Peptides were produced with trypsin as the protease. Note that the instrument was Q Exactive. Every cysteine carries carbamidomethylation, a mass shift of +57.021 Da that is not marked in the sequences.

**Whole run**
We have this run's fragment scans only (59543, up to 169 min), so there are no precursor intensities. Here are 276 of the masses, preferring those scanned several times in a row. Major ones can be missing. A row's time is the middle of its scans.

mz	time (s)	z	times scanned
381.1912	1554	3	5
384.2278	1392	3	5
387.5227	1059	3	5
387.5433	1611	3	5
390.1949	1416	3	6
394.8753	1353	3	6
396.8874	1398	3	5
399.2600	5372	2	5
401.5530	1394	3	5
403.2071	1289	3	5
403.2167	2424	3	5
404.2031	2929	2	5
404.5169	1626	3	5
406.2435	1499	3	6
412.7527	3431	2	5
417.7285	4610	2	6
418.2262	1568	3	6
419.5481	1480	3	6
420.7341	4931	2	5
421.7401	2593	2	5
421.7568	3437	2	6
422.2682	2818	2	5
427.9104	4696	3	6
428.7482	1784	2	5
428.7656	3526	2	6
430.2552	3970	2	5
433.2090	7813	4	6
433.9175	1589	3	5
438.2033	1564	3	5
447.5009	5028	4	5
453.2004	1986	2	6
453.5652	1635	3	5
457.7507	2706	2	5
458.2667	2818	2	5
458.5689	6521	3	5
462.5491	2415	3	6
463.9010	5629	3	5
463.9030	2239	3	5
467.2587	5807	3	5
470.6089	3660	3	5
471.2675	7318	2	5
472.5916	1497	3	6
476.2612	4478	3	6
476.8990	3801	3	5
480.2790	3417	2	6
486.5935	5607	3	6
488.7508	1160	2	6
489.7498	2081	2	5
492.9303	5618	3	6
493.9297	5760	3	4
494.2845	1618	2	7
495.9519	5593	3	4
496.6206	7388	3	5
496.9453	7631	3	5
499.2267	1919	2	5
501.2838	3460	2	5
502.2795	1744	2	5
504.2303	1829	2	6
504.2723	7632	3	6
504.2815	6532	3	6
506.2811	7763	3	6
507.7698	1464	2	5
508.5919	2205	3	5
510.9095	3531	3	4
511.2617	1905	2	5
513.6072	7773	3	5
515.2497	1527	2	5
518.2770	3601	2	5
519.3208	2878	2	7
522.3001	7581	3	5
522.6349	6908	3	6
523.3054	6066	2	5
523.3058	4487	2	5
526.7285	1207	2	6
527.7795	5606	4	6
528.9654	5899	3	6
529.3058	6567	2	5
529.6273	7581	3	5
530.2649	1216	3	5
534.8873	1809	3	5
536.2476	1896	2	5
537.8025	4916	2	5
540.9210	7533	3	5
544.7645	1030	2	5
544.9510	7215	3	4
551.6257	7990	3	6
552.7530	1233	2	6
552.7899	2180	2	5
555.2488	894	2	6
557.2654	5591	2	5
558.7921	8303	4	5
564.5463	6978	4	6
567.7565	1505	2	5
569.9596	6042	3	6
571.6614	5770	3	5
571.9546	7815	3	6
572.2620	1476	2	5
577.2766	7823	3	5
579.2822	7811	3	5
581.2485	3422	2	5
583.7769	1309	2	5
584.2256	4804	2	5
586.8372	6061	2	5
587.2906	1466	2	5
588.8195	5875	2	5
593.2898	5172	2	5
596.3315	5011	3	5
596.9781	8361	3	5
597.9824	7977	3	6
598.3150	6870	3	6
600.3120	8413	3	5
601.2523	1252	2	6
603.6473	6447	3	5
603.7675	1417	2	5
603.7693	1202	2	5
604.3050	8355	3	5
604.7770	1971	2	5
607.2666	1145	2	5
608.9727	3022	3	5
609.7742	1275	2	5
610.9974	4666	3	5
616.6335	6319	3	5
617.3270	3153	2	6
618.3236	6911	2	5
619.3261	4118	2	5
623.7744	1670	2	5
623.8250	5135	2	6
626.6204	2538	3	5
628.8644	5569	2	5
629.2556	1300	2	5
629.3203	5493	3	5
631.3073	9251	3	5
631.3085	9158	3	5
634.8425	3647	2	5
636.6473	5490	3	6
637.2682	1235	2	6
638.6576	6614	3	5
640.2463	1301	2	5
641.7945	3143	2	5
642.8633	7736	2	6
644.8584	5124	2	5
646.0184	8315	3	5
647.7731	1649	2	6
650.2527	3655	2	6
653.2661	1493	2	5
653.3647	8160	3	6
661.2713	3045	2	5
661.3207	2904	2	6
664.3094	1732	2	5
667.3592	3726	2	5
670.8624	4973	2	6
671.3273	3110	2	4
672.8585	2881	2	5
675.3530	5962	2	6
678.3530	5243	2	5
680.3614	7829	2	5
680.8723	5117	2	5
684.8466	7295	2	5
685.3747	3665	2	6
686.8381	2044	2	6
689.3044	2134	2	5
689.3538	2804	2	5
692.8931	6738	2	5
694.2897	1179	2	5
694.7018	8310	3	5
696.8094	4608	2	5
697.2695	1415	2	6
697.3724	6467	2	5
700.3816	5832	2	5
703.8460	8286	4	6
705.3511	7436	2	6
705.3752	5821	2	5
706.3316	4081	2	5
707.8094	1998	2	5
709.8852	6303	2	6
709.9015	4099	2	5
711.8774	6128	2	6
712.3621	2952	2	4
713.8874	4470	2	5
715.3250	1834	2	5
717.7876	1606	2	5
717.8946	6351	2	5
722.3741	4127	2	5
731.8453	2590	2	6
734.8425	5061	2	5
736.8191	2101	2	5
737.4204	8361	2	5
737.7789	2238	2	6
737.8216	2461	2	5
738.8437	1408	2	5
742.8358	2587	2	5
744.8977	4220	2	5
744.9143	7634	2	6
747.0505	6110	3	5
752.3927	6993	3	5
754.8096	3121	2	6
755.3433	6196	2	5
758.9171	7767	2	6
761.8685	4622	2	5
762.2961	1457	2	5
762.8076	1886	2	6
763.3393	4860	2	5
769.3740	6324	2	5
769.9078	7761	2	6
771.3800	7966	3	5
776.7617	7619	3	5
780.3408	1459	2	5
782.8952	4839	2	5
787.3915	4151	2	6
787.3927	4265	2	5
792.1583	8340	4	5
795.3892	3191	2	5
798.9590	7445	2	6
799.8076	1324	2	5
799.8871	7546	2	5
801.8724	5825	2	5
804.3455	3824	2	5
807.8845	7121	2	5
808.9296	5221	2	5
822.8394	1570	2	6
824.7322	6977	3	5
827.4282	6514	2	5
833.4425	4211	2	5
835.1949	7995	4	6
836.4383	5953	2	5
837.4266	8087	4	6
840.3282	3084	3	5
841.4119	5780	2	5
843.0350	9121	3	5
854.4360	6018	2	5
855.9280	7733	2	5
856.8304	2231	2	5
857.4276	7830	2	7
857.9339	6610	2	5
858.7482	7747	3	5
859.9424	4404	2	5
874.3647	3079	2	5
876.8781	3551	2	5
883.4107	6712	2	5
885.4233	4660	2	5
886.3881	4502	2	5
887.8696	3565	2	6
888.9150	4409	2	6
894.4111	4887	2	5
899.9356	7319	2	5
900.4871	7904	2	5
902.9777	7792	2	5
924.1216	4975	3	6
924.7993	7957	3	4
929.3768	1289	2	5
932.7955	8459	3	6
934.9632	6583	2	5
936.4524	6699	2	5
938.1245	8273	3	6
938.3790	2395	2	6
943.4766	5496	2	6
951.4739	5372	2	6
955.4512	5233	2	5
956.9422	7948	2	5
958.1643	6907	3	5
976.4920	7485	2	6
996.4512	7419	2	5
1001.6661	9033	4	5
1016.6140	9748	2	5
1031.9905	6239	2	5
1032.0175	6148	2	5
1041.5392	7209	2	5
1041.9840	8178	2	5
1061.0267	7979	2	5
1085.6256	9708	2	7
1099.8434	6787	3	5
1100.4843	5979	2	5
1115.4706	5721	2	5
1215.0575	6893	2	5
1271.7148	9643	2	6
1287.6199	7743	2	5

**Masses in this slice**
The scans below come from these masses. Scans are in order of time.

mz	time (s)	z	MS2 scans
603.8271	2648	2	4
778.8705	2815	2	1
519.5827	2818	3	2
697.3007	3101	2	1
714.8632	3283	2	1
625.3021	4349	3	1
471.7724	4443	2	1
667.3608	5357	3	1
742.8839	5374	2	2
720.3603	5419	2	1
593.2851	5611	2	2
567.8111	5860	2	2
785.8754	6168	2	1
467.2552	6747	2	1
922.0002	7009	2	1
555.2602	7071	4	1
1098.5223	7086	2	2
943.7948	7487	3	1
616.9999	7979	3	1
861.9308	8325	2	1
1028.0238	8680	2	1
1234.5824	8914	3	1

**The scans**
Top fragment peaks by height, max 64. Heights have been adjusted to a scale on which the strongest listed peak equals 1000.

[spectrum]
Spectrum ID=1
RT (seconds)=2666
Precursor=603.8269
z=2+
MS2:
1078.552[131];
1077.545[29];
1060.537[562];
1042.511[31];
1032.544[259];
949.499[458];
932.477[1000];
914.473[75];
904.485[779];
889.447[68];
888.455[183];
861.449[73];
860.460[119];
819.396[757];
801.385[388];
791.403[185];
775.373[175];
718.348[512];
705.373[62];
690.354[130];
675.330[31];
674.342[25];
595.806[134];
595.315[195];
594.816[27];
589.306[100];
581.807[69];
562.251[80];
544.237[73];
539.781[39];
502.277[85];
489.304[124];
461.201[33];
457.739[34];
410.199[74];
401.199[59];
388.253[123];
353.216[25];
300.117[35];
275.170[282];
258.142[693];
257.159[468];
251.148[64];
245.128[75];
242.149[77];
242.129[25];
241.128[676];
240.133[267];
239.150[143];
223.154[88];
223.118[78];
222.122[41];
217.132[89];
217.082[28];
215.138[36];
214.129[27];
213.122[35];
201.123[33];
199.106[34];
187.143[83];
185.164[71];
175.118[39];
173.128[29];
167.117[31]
Proposed peptide: TRPFSETLQK
Confidence: 0.99
Ion assignments: 932.48 [b8], 904.49 [a8], 819.40 [b7], 258.14 [y2-NH3], 241.13 [b2-NH3], 1060.54 [b9], 718.35 [b6], 257.16 [y2-H2O], 949.50 [y8], 801.39 [b7-H2O], 275.17 [y2], 1032.54 [a9], 595.32 [parent-NH3++], 791.40 [a7], 690.35 [a6], 489.30 [y4], 388.25 [y3], 589.31 [b5], 217.13 [PF-CO internal], 502.28 [b4], 187.14 [TL-CO internal], 562.25 [PFSET internal], 242.15 [LQ internal], 245.13 [PF internal], 914.47 [b8-H2O], 410.20 [b7++], 705.37 [y6], 401.20 [b7-H2O++], 215.14 [TL internal], 457.74 [b8-H2O++], 461.20 [PFSE internal], 675.33 [PFSETL internal], 217.08 [SE internal], 594.82 [parent-H2O++]

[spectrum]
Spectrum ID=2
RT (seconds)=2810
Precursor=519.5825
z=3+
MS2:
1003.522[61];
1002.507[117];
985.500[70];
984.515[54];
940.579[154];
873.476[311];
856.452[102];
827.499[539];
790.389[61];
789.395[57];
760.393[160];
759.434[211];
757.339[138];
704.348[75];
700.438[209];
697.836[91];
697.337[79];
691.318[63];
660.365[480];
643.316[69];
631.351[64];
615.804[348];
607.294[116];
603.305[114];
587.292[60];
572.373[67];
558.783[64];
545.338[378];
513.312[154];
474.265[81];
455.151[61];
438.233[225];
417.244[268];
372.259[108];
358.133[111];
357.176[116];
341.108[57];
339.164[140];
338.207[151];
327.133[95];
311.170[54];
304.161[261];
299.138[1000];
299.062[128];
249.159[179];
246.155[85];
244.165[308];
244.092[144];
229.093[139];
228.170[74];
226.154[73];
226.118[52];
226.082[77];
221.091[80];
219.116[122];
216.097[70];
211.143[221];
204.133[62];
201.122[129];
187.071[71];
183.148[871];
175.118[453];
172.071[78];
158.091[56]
Proposed peptide: YYGGNENVDKIER
Confidence: 0.99
Ion assignments: 299.14 [a2], 660.37 [y5], 175.12 [y1], 545.34 [y4], 615.80 [y11++], 873.48 [y7], 417.24 [y3], 304.16 [y2], 759.43 [y6], 244.09 [NE internal], 229.09 [GGN internal], 607.29 [y11-NH3++], 358.13 [NEN internal], 856.45 [y7-NH3], 327.13 [b2], 697.84 [y12++ isotope], 221.09 [YG internal], 697.34 [y12++], 172.07 [GN internal], 226.08 [NE-H2O internal], 216.10 [NE-CO internal], 985.50 [y8-NH3], 558.78 [y9++], 587.29 [y10++], 158.09 [y1-NH3], 984.52 [y8-H2O]

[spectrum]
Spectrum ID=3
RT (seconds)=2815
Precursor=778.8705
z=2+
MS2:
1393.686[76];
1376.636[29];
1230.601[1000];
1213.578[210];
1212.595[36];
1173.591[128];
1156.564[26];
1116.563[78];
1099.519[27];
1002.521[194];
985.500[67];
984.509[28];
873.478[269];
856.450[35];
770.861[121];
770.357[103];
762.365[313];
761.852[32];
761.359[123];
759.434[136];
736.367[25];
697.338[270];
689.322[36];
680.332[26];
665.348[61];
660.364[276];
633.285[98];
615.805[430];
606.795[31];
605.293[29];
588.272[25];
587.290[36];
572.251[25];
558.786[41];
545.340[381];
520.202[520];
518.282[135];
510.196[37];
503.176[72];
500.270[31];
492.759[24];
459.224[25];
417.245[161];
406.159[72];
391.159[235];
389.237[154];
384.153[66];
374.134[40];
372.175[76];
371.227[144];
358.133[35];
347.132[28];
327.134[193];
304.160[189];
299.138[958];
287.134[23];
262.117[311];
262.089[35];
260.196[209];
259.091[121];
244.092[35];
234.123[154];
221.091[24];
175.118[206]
The same neutral mass as scan 2, at another charge and at about the same time. The peaks in common include that scan's y4, y5, y6, y7, y9++, y10++, y11++ and y12++.
Proposed peptide: YYGGNENVDKIER
Confidence: 0.99
Ion assignments: 1230.60 [y11], 299.14 [a2], 615.81 [y11++], 545.34 [y4], 660.36 [y5], 697.34 [y12++], 873.48 [y7], 1213.58 [y11-NH3], 175.12 [y1], 1002.52 [y8], 327.13 [b2], 304.16 [y2], 417.25 [y3], 371.23 [KIE internal], 759.43 [y6], 1173.59 [y10], 770.86 [parent-NH3++ isotope], 770.36 [parent-NH3++], 1116.56 [y9], 985.50 [y8-NH3], 384.15 [b3], 558.79 [y9++], 587.29 [y10++], 1212.60 [y11-H2O], 358.13 [NEN internal], 244.09 [NE internal], 856.45 [y7-NH3], 606.80 [y11-H2O++], 1376.64 [y12-NH3], 984.51 [y8-H2O], 1156.56 [y10-NH3], 492.76 [y8-H2O++], 221.09 [YG internal], 287.13 [y2-NH3]

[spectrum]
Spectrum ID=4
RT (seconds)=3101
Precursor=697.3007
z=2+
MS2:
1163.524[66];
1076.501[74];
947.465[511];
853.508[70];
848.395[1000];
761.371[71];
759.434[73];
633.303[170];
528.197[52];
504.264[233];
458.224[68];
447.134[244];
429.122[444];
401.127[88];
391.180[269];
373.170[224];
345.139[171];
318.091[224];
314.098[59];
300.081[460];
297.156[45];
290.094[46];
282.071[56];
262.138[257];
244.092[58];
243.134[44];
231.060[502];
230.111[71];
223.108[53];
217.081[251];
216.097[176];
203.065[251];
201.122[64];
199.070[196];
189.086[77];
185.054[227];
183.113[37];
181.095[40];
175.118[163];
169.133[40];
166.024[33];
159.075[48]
Proposed peptide: DDSEVSQEIEDK
Confidence: 0.99
Ion assignments: 848.40 [y7], 947.47 [y8], 231.06 [b2], 300.08 [b3-H2O], 429.12 [b4-H2O], 391.18 [y3], 262.14 [y2], 217.08 [SE internal], 203.07 [a2], 447.13 [b4], 504.26 [y4], 373.17 [y3-H2O], 318.09 [b3], 199.07 [SE-H2O internal], 216.10 [SQ internal], 345.14 [SQE internal], 633.30 [y5], 189.09 [SE-CO internal], 1076.50 [y9], 761.37 [y6], 458.22 [SQEI internal], 1163.52 [y10], 528.20 [b5-H2O], 290.09 [a3], 243.13 [EI internal]

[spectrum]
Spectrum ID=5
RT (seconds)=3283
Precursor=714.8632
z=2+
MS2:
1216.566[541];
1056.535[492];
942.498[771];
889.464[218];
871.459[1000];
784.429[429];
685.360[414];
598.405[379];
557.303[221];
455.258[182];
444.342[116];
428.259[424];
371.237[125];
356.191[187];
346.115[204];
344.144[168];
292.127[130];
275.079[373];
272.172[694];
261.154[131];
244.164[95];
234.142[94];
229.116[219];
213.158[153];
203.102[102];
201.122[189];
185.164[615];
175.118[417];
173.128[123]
Proposed peptide: unassigned

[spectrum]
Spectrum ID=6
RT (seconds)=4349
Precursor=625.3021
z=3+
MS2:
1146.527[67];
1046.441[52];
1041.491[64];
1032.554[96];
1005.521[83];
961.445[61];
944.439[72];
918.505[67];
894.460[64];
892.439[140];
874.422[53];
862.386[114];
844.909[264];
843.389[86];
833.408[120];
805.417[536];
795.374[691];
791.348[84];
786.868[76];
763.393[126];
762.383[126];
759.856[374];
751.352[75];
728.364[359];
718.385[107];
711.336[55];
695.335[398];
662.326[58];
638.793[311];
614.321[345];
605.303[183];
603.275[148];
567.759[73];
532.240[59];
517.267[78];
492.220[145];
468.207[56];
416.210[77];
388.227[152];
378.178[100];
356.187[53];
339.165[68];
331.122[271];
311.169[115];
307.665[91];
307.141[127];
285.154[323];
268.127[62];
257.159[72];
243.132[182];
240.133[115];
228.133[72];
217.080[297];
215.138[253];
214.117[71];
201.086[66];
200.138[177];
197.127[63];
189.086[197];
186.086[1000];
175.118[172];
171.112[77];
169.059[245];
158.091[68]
Proposed peptide: no confident match

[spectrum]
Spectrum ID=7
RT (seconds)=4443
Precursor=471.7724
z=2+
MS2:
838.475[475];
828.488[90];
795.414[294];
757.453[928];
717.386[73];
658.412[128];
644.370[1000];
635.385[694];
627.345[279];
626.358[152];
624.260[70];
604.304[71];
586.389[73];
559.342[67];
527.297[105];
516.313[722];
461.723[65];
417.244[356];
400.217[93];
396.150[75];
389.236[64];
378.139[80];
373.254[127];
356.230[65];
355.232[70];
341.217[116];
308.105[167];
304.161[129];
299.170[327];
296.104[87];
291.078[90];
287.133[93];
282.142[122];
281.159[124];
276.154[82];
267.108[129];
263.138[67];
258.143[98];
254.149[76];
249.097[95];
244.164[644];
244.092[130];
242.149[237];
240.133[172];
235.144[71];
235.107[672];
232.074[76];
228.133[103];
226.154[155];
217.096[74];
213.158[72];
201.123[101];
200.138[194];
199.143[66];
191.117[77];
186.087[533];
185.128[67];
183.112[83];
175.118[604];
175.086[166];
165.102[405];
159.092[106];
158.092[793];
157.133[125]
Proposed peptide: NALQVLER
Confidence: 0.99
Ion assignments: 644.37 [y5], 757.45 [y6], 158.09 [a2], 516.31 [y4], 175.12 [y1], 186.09 [b2], 417.24 [y3], 299.17 [b3], 627.35 [y5-NH3], 242.15 [LQ internal], 200.14 [QV-CO internal], 626.36 [y5-H2O], 304.16 [y2], 157.13 [AL-CO internal], 281.16 [b3-H2O], 282.14 [b3-NH3], 341.22 [LQV internal], 228.13 [QV internal], 400.22 [y3-NH3], 287.13 [y2-NH3], 828.49 [y7], 213.16 [VL internal], 185.13 [AL internal]

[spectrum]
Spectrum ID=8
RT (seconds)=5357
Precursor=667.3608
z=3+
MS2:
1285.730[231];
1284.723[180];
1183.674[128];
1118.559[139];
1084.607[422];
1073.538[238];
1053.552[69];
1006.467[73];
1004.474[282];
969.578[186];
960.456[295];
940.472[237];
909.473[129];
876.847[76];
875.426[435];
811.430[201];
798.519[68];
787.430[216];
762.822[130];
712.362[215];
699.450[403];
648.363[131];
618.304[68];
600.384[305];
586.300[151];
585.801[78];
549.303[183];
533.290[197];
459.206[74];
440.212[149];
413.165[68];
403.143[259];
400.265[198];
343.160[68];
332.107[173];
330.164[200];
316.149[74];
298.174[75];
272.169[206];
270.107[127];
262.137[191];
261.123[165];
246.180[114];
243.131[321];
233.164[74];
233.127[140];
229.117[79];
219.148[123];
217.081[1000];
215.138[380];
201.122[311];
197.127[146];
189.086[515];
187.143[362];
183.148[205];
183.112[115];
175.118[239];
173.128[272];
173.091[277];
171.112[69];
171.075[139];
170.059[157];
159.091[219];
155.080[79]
Proposed peptide: ATDDVTITVDGNVVTVKPR
Confidence: 0.99
Ion assignments: 1084.61 [y10], 699.45 [y6], 600.38 [y5], 173.09 [b2], 403.14 [b4], 175.12 [y1], 1285.73 [y12 isotope], 272.17 [y2], 400.27 [y3], 969.58 [y9], 1284.72 [y12], 332.11 [TDD internal], 1183.67 [y11], 270.11 [b3-H2O], 155.08 [b2-H2O], 316.15 [DVT internal], 798.52 [y7]

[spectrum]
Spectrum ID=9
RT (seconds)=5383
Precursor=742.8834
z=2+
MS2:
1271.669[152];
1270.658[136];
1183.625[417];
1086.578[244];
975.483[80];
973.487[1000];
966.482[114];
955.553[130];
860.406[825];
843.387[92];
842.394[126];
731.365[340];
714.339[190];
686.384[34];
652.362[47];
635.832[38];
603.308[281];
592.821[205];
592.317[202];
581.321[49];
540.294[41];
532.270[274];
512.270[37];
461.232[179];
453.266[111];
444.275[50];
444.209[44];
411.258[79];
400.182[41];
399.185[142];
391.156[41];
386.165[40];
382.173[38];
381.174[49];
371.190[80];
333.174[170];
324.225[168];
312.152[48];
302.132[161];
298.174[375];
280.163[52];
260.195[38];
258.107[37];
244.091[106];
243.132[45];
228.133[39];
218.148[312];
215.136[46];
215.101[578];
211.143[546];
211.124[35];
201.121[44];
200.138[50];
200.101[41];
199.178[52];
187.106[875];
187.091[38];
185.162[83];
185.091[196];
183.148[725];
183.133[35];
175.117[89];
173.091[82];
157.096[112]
Proposed peptide: DVSPIIEQAAQDAK
Confidence: 0.99
Ion assignments: 973.49 [y9], 187.11 [a2], 860.41 [y8], 183.15 [PI-CO internal], 215.10 [b2], 211.14 [PI internal], 1183.63 [y11], 298.17 [SPI internal], 731.37 [y7], 218.15 [y2], 603.31 [y6], 532.27 [y5], 1086.58 [y10], 592.82 [y11++ isotope], 592.32 [y11++], 185.09 [SP internal], 714.34 [y7-NH3], 461.23 [y4], 333.17 [y3], 324.23 [PII internal], 302.13 [b3], 1271.67 [y12 isotope], 399.19 [b4], 1270.66 [y12], 842.39 [y8-H2O], 157.10 [SP-CO internal], 453.27 [PIIE internal], 244.09 [QD internal], 843.39 [y8-NH3], 371.19 [a4], 411.26 [SPII internal], 280.16 [SPI-H2O internal], 200.14 [y2-H2O], 381.17 [b4-H2O], 652.36 [PIIEQA internal], 215.14 [IE-CO internal], 243.13 [IE internal], 444.21 [y4-NH3], 201.12 [y2-NH3], 400.18 [EQAA internal], 200.10 [QA internal], 386.17 [AAQD internal], 635.83 [y12++], 258.11 [EQ internal], 512.27 [b5]

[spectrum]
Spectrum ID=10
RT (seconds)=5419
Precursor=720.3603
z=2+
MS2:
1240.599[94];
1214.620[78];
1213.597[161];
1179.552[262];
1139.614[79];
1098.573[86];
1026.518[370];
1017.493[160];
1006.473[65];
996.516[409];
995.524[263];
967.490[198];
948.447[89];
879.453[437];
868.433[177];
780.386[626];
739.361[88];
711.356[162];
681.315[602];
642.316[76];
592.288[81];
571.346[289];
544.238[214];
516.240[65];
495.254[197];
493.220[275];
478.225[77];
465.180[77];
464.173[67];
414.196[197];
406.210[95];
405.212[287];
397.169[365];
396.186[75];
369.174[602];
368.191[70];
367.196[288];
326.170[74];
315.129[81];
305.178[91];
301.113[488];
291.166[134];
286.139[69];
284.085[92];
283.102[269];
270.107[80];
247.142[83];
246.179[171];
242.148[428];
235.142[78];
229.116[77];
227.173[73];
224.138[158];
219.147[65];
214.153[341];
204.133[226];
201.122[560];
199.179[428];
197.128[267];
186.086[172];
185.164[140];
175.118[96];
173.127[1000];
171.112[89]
Proposed peptide: QGDIFVVGEQYGK
Confidence: 0.99
Ion assignments: 780.39 [y7], 681.32 [y6], 301.11 [b3], 879.45 [y8], 1026.52 [y9], 397.17 [b4-NH3], 367.20 [y3], 283.10 [b3-H2O], 204.13 [y2], 544.24 [b5-NH3], 495.25 [y4], 414.20 [b4], 186.09 [b2], 711.36 [parent-H2O++], 284.09 [b3-NH3], 315.13 [GEQ internal], 1139.61 [y10], 478.23 [y4-NH3], 642.32 [b6-H2O], 396.19 [b4-H2O], 286.14 [GDI internal]

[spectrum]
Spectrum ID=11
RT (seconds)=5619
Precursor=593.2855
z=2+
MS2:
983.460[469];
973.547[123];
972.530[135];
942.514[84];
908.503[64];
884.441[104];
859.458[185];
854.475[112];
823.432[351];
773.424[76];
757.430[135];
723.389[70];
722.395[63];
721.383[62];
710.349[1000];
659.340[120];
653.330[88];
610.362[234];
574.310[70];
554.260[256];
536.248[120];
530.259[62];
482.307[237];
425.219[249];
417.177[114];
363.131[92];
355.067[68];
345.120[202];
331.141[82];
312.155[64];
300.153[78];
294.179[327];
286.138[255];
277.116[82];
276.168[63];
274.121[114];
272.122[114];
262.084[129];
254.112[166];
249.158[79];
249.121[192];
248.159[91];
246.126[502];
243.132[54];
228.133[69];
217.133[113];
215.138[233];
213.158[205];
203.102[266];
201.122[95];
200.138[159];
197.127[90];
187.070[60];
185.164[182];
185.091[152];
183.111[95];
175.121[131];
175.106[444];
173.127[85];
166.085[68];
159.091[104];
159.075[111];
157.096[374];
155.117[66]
Proposed peptide: TTCIGVEMFK
Confidence: 0.99
Ion assignments: 710.35 [y6], 983.46 [y8], 175.11 [a2], 823.43 [y7], 294.18 [y2], 203.10 [b2], 554.26 [y4], 286.14 [GVE internal], 425.22 [y3], 345.12 [b3-H2O], 185.09 [b2-H2O], 536.25 [y4-H2O], 417.18 [GVEM internal], 363.13 [b3], 653.33 [y5], 331.14 [CIG internal], 276.17 [y2-H2O]

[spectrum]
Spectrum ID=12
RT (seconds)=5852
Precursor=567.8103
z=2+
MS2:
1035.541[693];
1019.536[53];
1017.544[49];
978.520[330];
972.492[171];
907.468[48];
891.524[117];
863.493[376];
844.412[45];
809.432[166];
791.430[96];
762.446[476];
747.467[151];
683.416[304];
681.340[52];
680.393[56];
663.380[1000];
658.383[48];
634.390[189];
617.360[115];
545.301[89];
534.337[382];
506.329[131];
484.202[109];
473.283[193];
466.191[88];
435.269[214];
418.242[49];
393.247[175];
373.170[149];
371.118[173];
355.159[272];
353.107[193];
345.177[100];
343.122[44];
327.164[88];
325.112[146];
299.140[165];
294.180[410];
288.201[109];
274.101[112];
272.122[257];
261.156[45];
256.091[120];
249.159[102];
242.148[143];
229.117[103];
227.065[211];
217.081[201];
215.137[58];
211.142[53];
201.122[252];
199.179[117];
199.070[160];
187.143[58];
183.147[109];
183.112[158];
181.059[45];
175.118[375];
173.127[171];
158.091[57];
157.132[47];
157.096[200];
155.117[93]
Proposed peptide: VGDTVEVFLR
Confidence: 0.99
Ion assignments: 663.38 [y5], 1035.54 [y9], 762.45 [y6], 534.34 [y4], 863.49 [y7], 175.12 [y1], 978.52 [y8], 355.16 [b4-H2O], 272.12 [b3], 201.12 [TV internal], 435.27 [y3], 217.08 [DT internal], 157.10 [b2], 173.13 [TV-CO internal], 199.07 [DT-H2O internal], 183.11 [TV-H2O internal], 373.17 [b4], 256.09 [GDT-H2O internal], 274.10 [GDT internal], 288.20 [y2], 229.12 [VE internal], 345.18 [a4], 158.09 [y1-NH3], 418.24 [y3-NH3]

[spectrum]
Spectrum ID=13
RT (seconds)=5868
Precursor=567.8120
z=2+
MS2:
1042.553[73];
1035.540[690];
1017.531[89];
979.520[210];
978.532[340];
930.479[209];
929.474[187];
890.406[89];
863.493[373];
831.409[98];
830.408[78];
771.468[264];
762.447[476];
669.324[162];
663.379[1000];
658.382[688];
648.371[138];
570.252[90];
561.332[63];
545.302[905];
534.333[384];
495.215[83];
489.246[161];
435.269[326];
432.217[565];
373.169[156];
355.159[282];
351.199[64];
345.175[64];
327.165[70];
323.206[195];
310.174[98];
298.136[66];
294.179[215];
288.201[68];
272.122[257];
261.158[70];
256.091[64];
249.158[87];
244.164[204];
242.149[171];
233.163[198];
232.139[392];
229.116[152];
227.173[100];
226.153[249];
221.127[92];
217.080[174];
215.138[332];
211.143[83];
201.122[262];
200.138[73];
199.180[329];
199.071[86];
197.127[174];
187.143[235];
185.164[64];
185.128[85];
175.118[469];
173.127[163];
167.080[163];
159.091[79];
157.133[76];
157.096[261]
Same precursor as scan 12 and at about the same time. Recurring here: that scan's y1, y2, y3, y4, y5, y6, y7 and y9.
Proposed peptide: VGDTVEVFLR
Confidence: 0.99
Ion assignments: 663.38 [y5], 1035.54 [y9], 762.45 [y6], 175.12 [y1], 534.33 [y4], 863.49 [y7], 435.27 [y3], 355.16 [b4-H2O], 157.10 [b2], 272.12 [b3], 373.17 [b4], 1017.53 [y9-H2O], 288.20 [y2], 345.18 [a4]

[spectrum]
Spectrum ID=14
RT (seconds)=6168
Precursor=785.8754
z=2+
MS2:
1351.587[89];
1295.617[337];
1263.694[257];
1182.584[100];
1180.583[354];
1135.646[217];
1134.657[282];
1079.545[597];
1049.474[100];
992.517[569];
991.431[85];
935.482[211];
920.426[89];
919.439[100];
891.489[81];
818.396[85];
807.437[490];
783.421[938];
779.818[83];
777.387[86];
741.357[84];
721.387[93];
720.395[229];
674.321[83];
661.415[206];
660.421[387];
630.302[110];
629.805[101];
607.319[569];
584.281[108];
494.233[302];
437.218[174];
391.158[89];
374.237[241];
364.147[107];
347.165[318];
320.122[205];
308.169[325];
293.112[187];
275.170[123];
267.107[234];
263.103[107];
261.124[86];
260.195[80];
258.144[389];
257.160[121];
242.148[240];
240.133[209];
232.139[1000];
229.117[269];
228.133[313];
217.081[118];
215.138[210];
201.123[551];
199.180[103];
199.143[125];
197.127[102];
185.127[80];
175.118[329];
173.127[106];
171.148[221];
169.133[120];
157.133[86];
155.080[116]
Proposed peptide: AGFDTSGQSILFDGR
Confidence: 0.99
Ion assignments: 232.14 [y2], 1079.55 [y10], 992.52 [y9], 607.32 [y5], 807.44 [y7], 1180.58 [y11], 1295.62 [y12], 175.12 [y1], 347.17 [y3], 494.23 [y4], 720.40 [y6], 935.48 [y8], 320.12 [GFD internal], 364.15 [FDT internal], 391.16 [b4], 741.36 [y14-H2O++]

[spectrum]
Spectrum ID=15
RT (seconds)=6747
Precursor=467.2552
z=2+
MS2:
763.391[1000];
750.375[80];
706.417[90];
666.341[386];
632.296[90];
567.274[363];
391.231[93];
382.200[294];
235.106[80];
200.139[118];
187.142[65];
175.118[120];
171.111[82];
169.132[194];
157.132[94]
Proposed peptide: unknown

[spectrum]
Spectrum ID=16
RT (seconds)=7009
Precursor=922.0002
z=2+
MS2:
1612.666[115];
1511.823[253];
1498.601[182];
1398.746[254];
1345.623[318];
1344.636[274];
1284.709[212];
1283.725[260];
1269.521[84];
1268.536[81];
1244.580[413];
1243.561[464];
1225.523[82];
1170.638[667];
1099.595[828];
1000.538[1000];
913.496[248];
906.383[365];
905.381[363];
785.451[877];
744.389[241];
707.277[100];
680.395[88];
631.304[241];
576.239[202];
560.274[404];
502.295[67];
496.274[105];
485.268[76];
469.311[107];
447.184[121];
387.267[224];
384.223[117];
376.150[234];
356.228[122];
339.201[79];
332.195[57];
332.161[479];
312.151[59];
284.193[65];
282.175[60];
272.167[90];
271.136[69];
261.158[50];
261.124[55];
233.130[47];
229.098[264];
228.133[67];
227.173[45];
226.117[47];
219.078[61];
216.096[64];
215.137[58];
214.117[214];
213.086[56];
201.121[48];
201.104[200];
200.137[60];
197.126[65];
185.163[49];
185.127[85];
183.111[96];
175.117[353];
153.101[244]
Proposed peptide: IAM(ox)LDLAVSQPSVDVLR
Confidence: 0.99
Ion assignments: 1000.54 [y9], 785.45 [y7], 1099.60 [y10], 1170.64 [y11], 332.16 [b3], 560.27 [b5], 175.12 [y1], 1283.73 [y12], 1398.75 [y13], 1511.82 [y14], 913.50 [y8], 744.39 [b7], 376.15 [M(ox)LD internal], 387.27 [y3], 447.18 [AM(ox)LD internal], 496.27 [b5-CH4SO], 680.40 [b7-CH4SO], 185.13 [b2], 485.27 [y4-NH3], 502.30 [y4], 284.19 [LAV internal], 216.10 [SQ internal], 219.08 [AM(ox) internal], 261.12 [M(ox)L internal], 233.13 [M(ox)L-CO internal], 226.12 [QP internal]

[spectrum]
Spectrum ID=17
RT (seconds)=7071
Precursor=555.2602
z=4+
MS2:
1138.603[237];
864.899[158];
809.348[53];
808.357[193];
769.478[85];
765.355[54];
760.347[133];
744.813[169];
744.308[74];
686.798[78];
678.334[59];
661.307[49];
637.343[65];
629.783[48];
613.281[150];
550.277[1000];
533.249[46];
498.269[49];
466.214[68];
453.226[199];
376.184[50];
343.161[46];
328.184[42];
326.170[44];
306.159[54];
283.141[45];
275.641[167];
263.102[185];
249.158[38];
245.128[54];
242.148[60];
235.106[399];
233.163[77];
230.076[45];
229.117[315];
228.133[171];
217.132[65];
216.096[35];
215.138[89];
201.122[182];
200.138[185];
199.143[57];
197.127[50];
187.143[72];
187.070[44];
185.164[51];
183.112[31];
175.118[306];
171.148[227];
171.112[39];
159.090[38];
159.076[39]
Proposed peptide: GGLDFLKDDENINSQPFMR plus a sodium ion in place of a proton (+21.982 Da), site not determined
Confidence: 0.90
Ion assignments: 550.28 [y4], 235.11 [DF-CO internal], 229.12 [LD internal], 175.12 [y1], 453.23 [y3], 808.36 [y13++], 200.14 [a3], 263.10 [DF internal], 201.12 [LD-CO internal], 228.13 [b3], 275.64 [y4++], 864.90 [y14++], 686.80 [y11++], 744.31 [y12++], 217.13 [PF-CO internal], 678.33 [y5], 306.16 [y2], 245.13 [PF internal], 376.18 [LDF internal], 661.31 [y5-NH3], 533.25 [y4-NH3], 343.16 [b4], 171.11 [GL internal], 216.10 [SQ internal]

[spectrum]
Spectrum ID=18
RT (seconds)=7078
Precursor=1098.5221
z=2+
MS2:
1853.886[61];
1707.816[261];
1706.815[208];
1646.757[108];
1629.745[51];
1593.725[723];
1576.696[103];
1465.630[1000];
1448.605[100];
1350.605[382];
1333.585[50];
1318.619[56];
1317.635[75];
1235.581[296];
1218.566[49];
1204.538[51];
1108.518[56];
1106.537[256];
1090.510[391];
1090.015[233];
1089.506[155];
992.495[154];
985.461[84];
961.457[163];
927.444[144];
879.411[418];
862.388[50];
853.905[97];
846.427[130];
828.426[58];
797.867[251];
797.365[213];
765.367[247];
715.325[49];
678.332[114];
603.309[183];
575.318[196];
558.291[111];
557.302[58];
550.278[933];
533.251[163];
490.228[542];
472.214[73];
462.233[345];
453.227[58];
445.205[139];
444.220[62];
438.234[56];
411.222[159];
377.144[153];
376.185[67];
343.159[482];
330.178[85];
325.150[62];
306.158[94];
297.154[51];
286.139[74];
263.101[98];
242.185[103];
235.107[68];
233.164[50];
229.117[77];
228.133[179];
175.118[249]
Compared with scan 17, the neutral mass is about 21.98 Da lighter. The peaks in common include scan 17's b3, b4, y1, y2, y3, y4 and y5. Moved by the same mass, divided by the ion's charge: scan 17's y13++ to 797.37, y14++ to 853.91.
Proposed peptide: GGLDFLKDDENINSQPFMR
Confidence: 0.99
Ion assignments: 1465.63 [y12], 550.28 [y4], 1593.73 [y13], 490.23 [b5], 343.16 [b4], 879.41 [y7], 1090.51 [b10], 1350.61 [y11], 462.23 [a5], 1235.58 [y10], 1707.82 [y14 isotope], 1106.54 [y9], 797.87 [y13++ isotope], 175.12 [y1], 765.37 [y6], 1090.02 [parent-NH3++], 797.37 [y13++], 1706.82 [y14], 575.32 [a6], 603.31 [b6], 228.13 [b3], 961.46 [b9], 533.25 [y4-NH3], 1089.51 [parent-H2O++], 992.50 [y8], 927.44 [y15++], 846.43 [b8], 678.33 [y5], 1646.76 [b15], 242.19 [LK internal], 1576.70 [y13-NH3], 1448.61 [y12-NH3], 263.10 [DF internal], 853.91 [y14++], 306.16 [y2], 229.12 [LD internal], 1317.64 [b12], 286.14 [GLD internal], 472.21 [b5-H2O], 235.11 [DF-CO internal], 376.19 [LDF internal], 325.15 [b4-H2O], 1853.89 [y15], 828.43 [b8-H2O], 453.23 [y3], 1629.75 [b15-NH3], 1204.54 [b11], 862.39 [y7-NH3], 1333.59 [y11-NH3]

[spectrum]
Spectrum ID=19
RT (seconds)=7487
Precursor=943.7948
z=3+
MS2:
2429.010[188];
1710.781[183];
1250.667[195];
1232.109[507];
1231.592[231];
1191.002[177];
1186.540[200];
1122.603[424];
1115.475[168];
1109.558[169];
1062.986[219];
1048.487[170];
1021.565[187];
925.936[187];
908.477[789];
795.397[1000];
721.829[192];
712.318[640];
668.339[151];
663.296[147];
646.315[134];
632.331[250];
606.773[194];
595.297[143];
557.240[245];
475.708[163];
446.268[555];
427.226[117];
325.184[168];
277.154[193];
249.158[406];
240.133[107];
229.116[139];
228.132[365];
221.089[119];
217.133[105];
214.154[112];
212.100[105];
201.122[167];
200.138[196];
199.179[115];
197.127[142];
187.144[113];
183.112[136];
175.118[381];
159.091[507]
Proposed peptide: YGFPPSQAAHTCYVQTLLYADAVTR
Confidence: 0.90
Ion assignments: 795.40 [y7], 908.48 [y8], 446.27 [y4], 1122.60 [y10], 175.12 [y1], 632.33 [y6], 1231.59 [y22++], 1250.67 [y11], 1021.57 [y9], 221.09 [b2]

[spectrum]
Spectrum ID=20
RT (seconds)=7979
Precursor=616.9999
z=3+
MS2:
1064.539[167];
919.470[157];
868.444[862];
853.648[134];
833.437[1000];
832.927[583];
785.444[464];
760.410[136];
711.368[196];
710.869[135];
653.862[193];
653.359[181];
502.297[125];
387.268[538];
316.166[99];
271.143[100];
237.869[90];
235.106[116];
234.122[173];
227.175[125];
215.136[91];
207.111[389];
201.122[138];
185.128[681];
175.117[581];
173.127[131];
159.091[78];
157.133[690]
Relative to scan 16, the neutral mass is about 5.99 Da heavier. Shared peaks include scan 16's b2, y1, y3, y4 and y7.
Proposed peptide: IAMLDLAVSQPSVDVLR and a sodium ion in place of a proton (+21.982 Da), position not fixed by the fragments
Confidence: 0.90
Ion assignments: 868.44 [y16++], 157.13 [a2], 185.13 [b2], 832.93 [y15++], 175.12 [y1], 387.27 [y3], 785.44 [y7], 711.37 [y13++ isotope], 1064.54 [b10], 710.87 [y13++], 502.30 [y4], 316.17 [b3]

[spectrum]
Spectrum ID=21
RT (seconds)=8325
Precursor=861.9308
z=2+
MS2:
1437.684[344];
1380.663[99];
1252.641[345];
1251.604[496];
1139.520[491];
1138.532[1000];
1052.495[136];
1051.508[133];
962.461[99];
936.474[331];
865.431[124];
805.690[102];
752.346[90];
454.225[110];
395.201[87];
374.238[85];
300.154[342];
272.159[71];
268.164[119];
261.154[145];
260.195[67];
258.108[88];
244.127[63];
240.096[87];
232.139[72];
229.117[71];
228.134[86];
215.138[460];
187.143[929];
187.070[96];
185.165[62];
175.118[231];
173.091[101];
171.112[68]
Proposed peptide: ATLGEISDALEEVYGR
Confidence: 0.99
Ion assignments: 1138.53 [y10], 187.14 [TL-CO internal], 1251.60 [y11], 215.14 [TL internal], 1437.68 [y13], 300.15 [LGE internal], 936.47 [y8], 175.12 [y1], 1051.51 [y9], 865.43 [y7], 268.16 [b3-H2O], 454.23 [b5-H2O], 173.09 [b2], 1380.66 [y12], 187.07 [GE internal], 752.35 [y6], 395.20 [y3], 232.14 [y2], 229.12 [EV internal], 272.16 [TLG internal], 171.11 [LG internal]

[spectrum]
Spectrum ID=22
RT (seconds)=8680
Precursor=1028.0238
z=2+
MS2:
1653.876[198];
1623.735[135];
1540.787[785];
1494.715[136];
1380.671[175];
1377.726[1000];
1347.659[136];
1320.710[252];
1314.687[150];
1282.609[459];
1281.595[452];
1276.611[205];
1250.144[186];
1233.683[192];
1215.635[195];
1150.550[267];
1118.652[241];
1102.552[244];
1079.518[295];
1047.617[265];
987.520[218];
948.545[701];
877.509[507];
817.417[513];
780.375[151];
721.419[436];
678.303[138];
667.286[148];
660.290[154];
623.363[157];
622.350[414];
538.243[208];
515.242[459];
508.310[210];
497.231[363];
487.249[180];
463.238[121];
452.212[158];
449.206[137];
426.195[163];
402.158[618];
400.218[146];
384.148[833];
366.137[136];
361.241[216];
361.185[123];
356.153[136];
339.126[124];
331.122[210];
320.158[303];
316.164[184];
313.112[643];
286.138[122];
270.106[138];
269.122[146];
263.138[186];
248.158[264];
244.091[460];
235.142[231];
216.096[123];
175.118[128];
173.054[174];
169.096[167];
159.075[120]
Proposed peptide: DGASALYGSDAVAGVVNFITK
Confidence: 0.99
Ion assignments: 1377.73 [y14], 384.15 [b5-H2O], 1540.79 [y15], 948.55 [y9], 313.11 [b4-H2O], 402.16 [b5], 877.51 [y8], 244.09 [b3], 515.24 [b6], 721.42 [y6], 622.35 [y5], 497.23 [b6-H2O], 1047.62 [y10], 248.16 [y2], 1320.71 [y13], 1118.65 [y11], 361.24 [y3], 331.12 [b4], 508.31 [y4], 1653.88 [y16], 1233.68 [y12], 487.25 [a6], 173.05 [b2], 660.29 [b7-H2O], 678.30 [b7], 216.10 [a3], 361.19 [VNF internal], 286.14 [DAV internal], 159.08 [AS internal]
Looks chimeric with: VYGLDQVMAGELLEFEDK (2+, m/z 1028.50): 263.14 [b2], 320.16 [b3], 538.24 [y4], 667.29 [y5], 780.38 [y6], 1079.52 [y9], 1150.55 [y10], 1276.61 [b12], 1281.60 [y11], 1623.74 [y14]

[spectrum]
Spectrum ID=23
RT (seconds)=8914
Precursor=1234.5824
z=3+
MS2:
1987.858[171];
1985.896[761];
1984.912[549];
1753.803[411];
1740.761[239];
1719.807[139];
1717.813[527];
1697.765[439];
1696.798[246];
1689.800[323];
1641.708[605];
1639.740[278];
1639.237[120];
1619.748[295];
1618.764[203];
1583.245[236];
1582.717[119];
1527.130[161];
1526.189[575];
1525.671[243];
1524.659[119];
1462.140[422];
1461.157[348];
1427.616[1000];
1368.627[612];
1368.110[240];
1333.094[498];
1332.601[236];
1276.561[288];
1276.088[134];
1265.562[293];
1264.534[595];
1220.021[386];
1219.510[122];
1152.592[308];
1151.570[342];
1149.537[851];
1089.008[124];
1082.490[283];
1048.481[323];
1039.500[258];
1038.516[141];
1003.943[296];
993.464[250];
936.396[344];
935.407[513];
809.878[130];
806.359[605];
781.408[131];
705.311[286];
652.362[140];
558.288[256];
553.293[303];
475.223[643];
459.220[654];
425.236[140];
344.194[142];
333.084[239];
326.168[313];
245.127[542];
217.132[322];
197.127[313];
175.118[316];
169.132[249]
Proposed peptide: VPLDNLEWALICDGVPFVDVYDTLETTEGQDR with a sodium ion in place of a proton (+21.982 Da) (unlocalised)
Confidence: 0.90
Ion assignments: 1427.62 [y12], 1149.54 [y10], 459.22 [PFVD internal], 475.22 [y4], 806.36 [y7], 1641.71 [y14], 1984.91 [y17], 245.13 [PF internal], 1717.81 [b15], 935.41 [y8], 1333.09 [y23++ isotope], 1461.16 [y25++], 1048.48 [y9], 217.13 [PF-CO internal], 175.12 [y1], 326.17 [PLD internal], 197.13 [b2], 553.29 [PLDNL internal], 705.31 [y6], 1639.74 [y28++ isotope], 558.29 [PFVDV internal], 169.13 [a2], 1525.67 [y26++], 1368.11 [y24++], 1740.76 [y15], 1332.60 [y23++], 1618.76 [b14], 344.19 [VPF internal], 1038.52 [b9], 425.24 [b4], 652.36 [b6], 781.41 [b7], 1219.51 [y21++], 1639.24 [y28++]

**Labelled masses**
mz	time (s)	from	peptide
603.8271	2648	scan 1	TRPFSETLQK
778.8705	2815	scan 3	YYGGNENVDKIER
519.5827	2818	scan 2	YYGGNENVDKIER
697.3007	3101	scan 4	DDSEVSQEIEDK
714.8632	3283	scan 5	no label
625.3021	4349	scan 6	no label
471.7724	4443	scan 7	NALQVLER
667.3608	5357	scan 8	ATDDVTITVDGNVVTVKPR
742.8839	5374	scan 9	DVSPIIEQAAQDAK
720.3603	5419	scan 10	QGDIFVVGEQYGK
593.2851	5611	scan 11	TTCIGVEMFK
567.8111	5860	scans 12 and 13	VGDTVEVFLR
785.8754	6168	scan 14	AGFDTSGQSILFDGR
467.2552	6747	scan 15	no label
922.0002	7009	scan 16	IAM(ox)LDLAVSQPSVDVLR
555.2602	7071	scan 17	GGLDFLKDDENINSQPFMR with a sodium ion in place of a proton (+21.982 Da); the site is not settled
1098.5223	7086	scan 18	GGLDFLKDDENINSQPFMR
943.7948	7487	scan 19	YGFPPSQAAHTCYVQTLLYADAVTR
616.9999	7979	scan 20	IAMLDLAVSQPSVDVLR, carrying a sodium ion in place of a proton (+21.982 Da) at an undetermined site
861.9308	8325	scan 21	ATLGEISDALEEVYGR
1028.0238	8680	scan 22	DGASALYGSDAVAGVVNFITK
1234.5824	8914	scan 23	VPLDNLEWALICDGVPFVDVYDTLETTEGQDR and a sodium ion in place of a proton (+21.982 Da), position not fixed by the fragments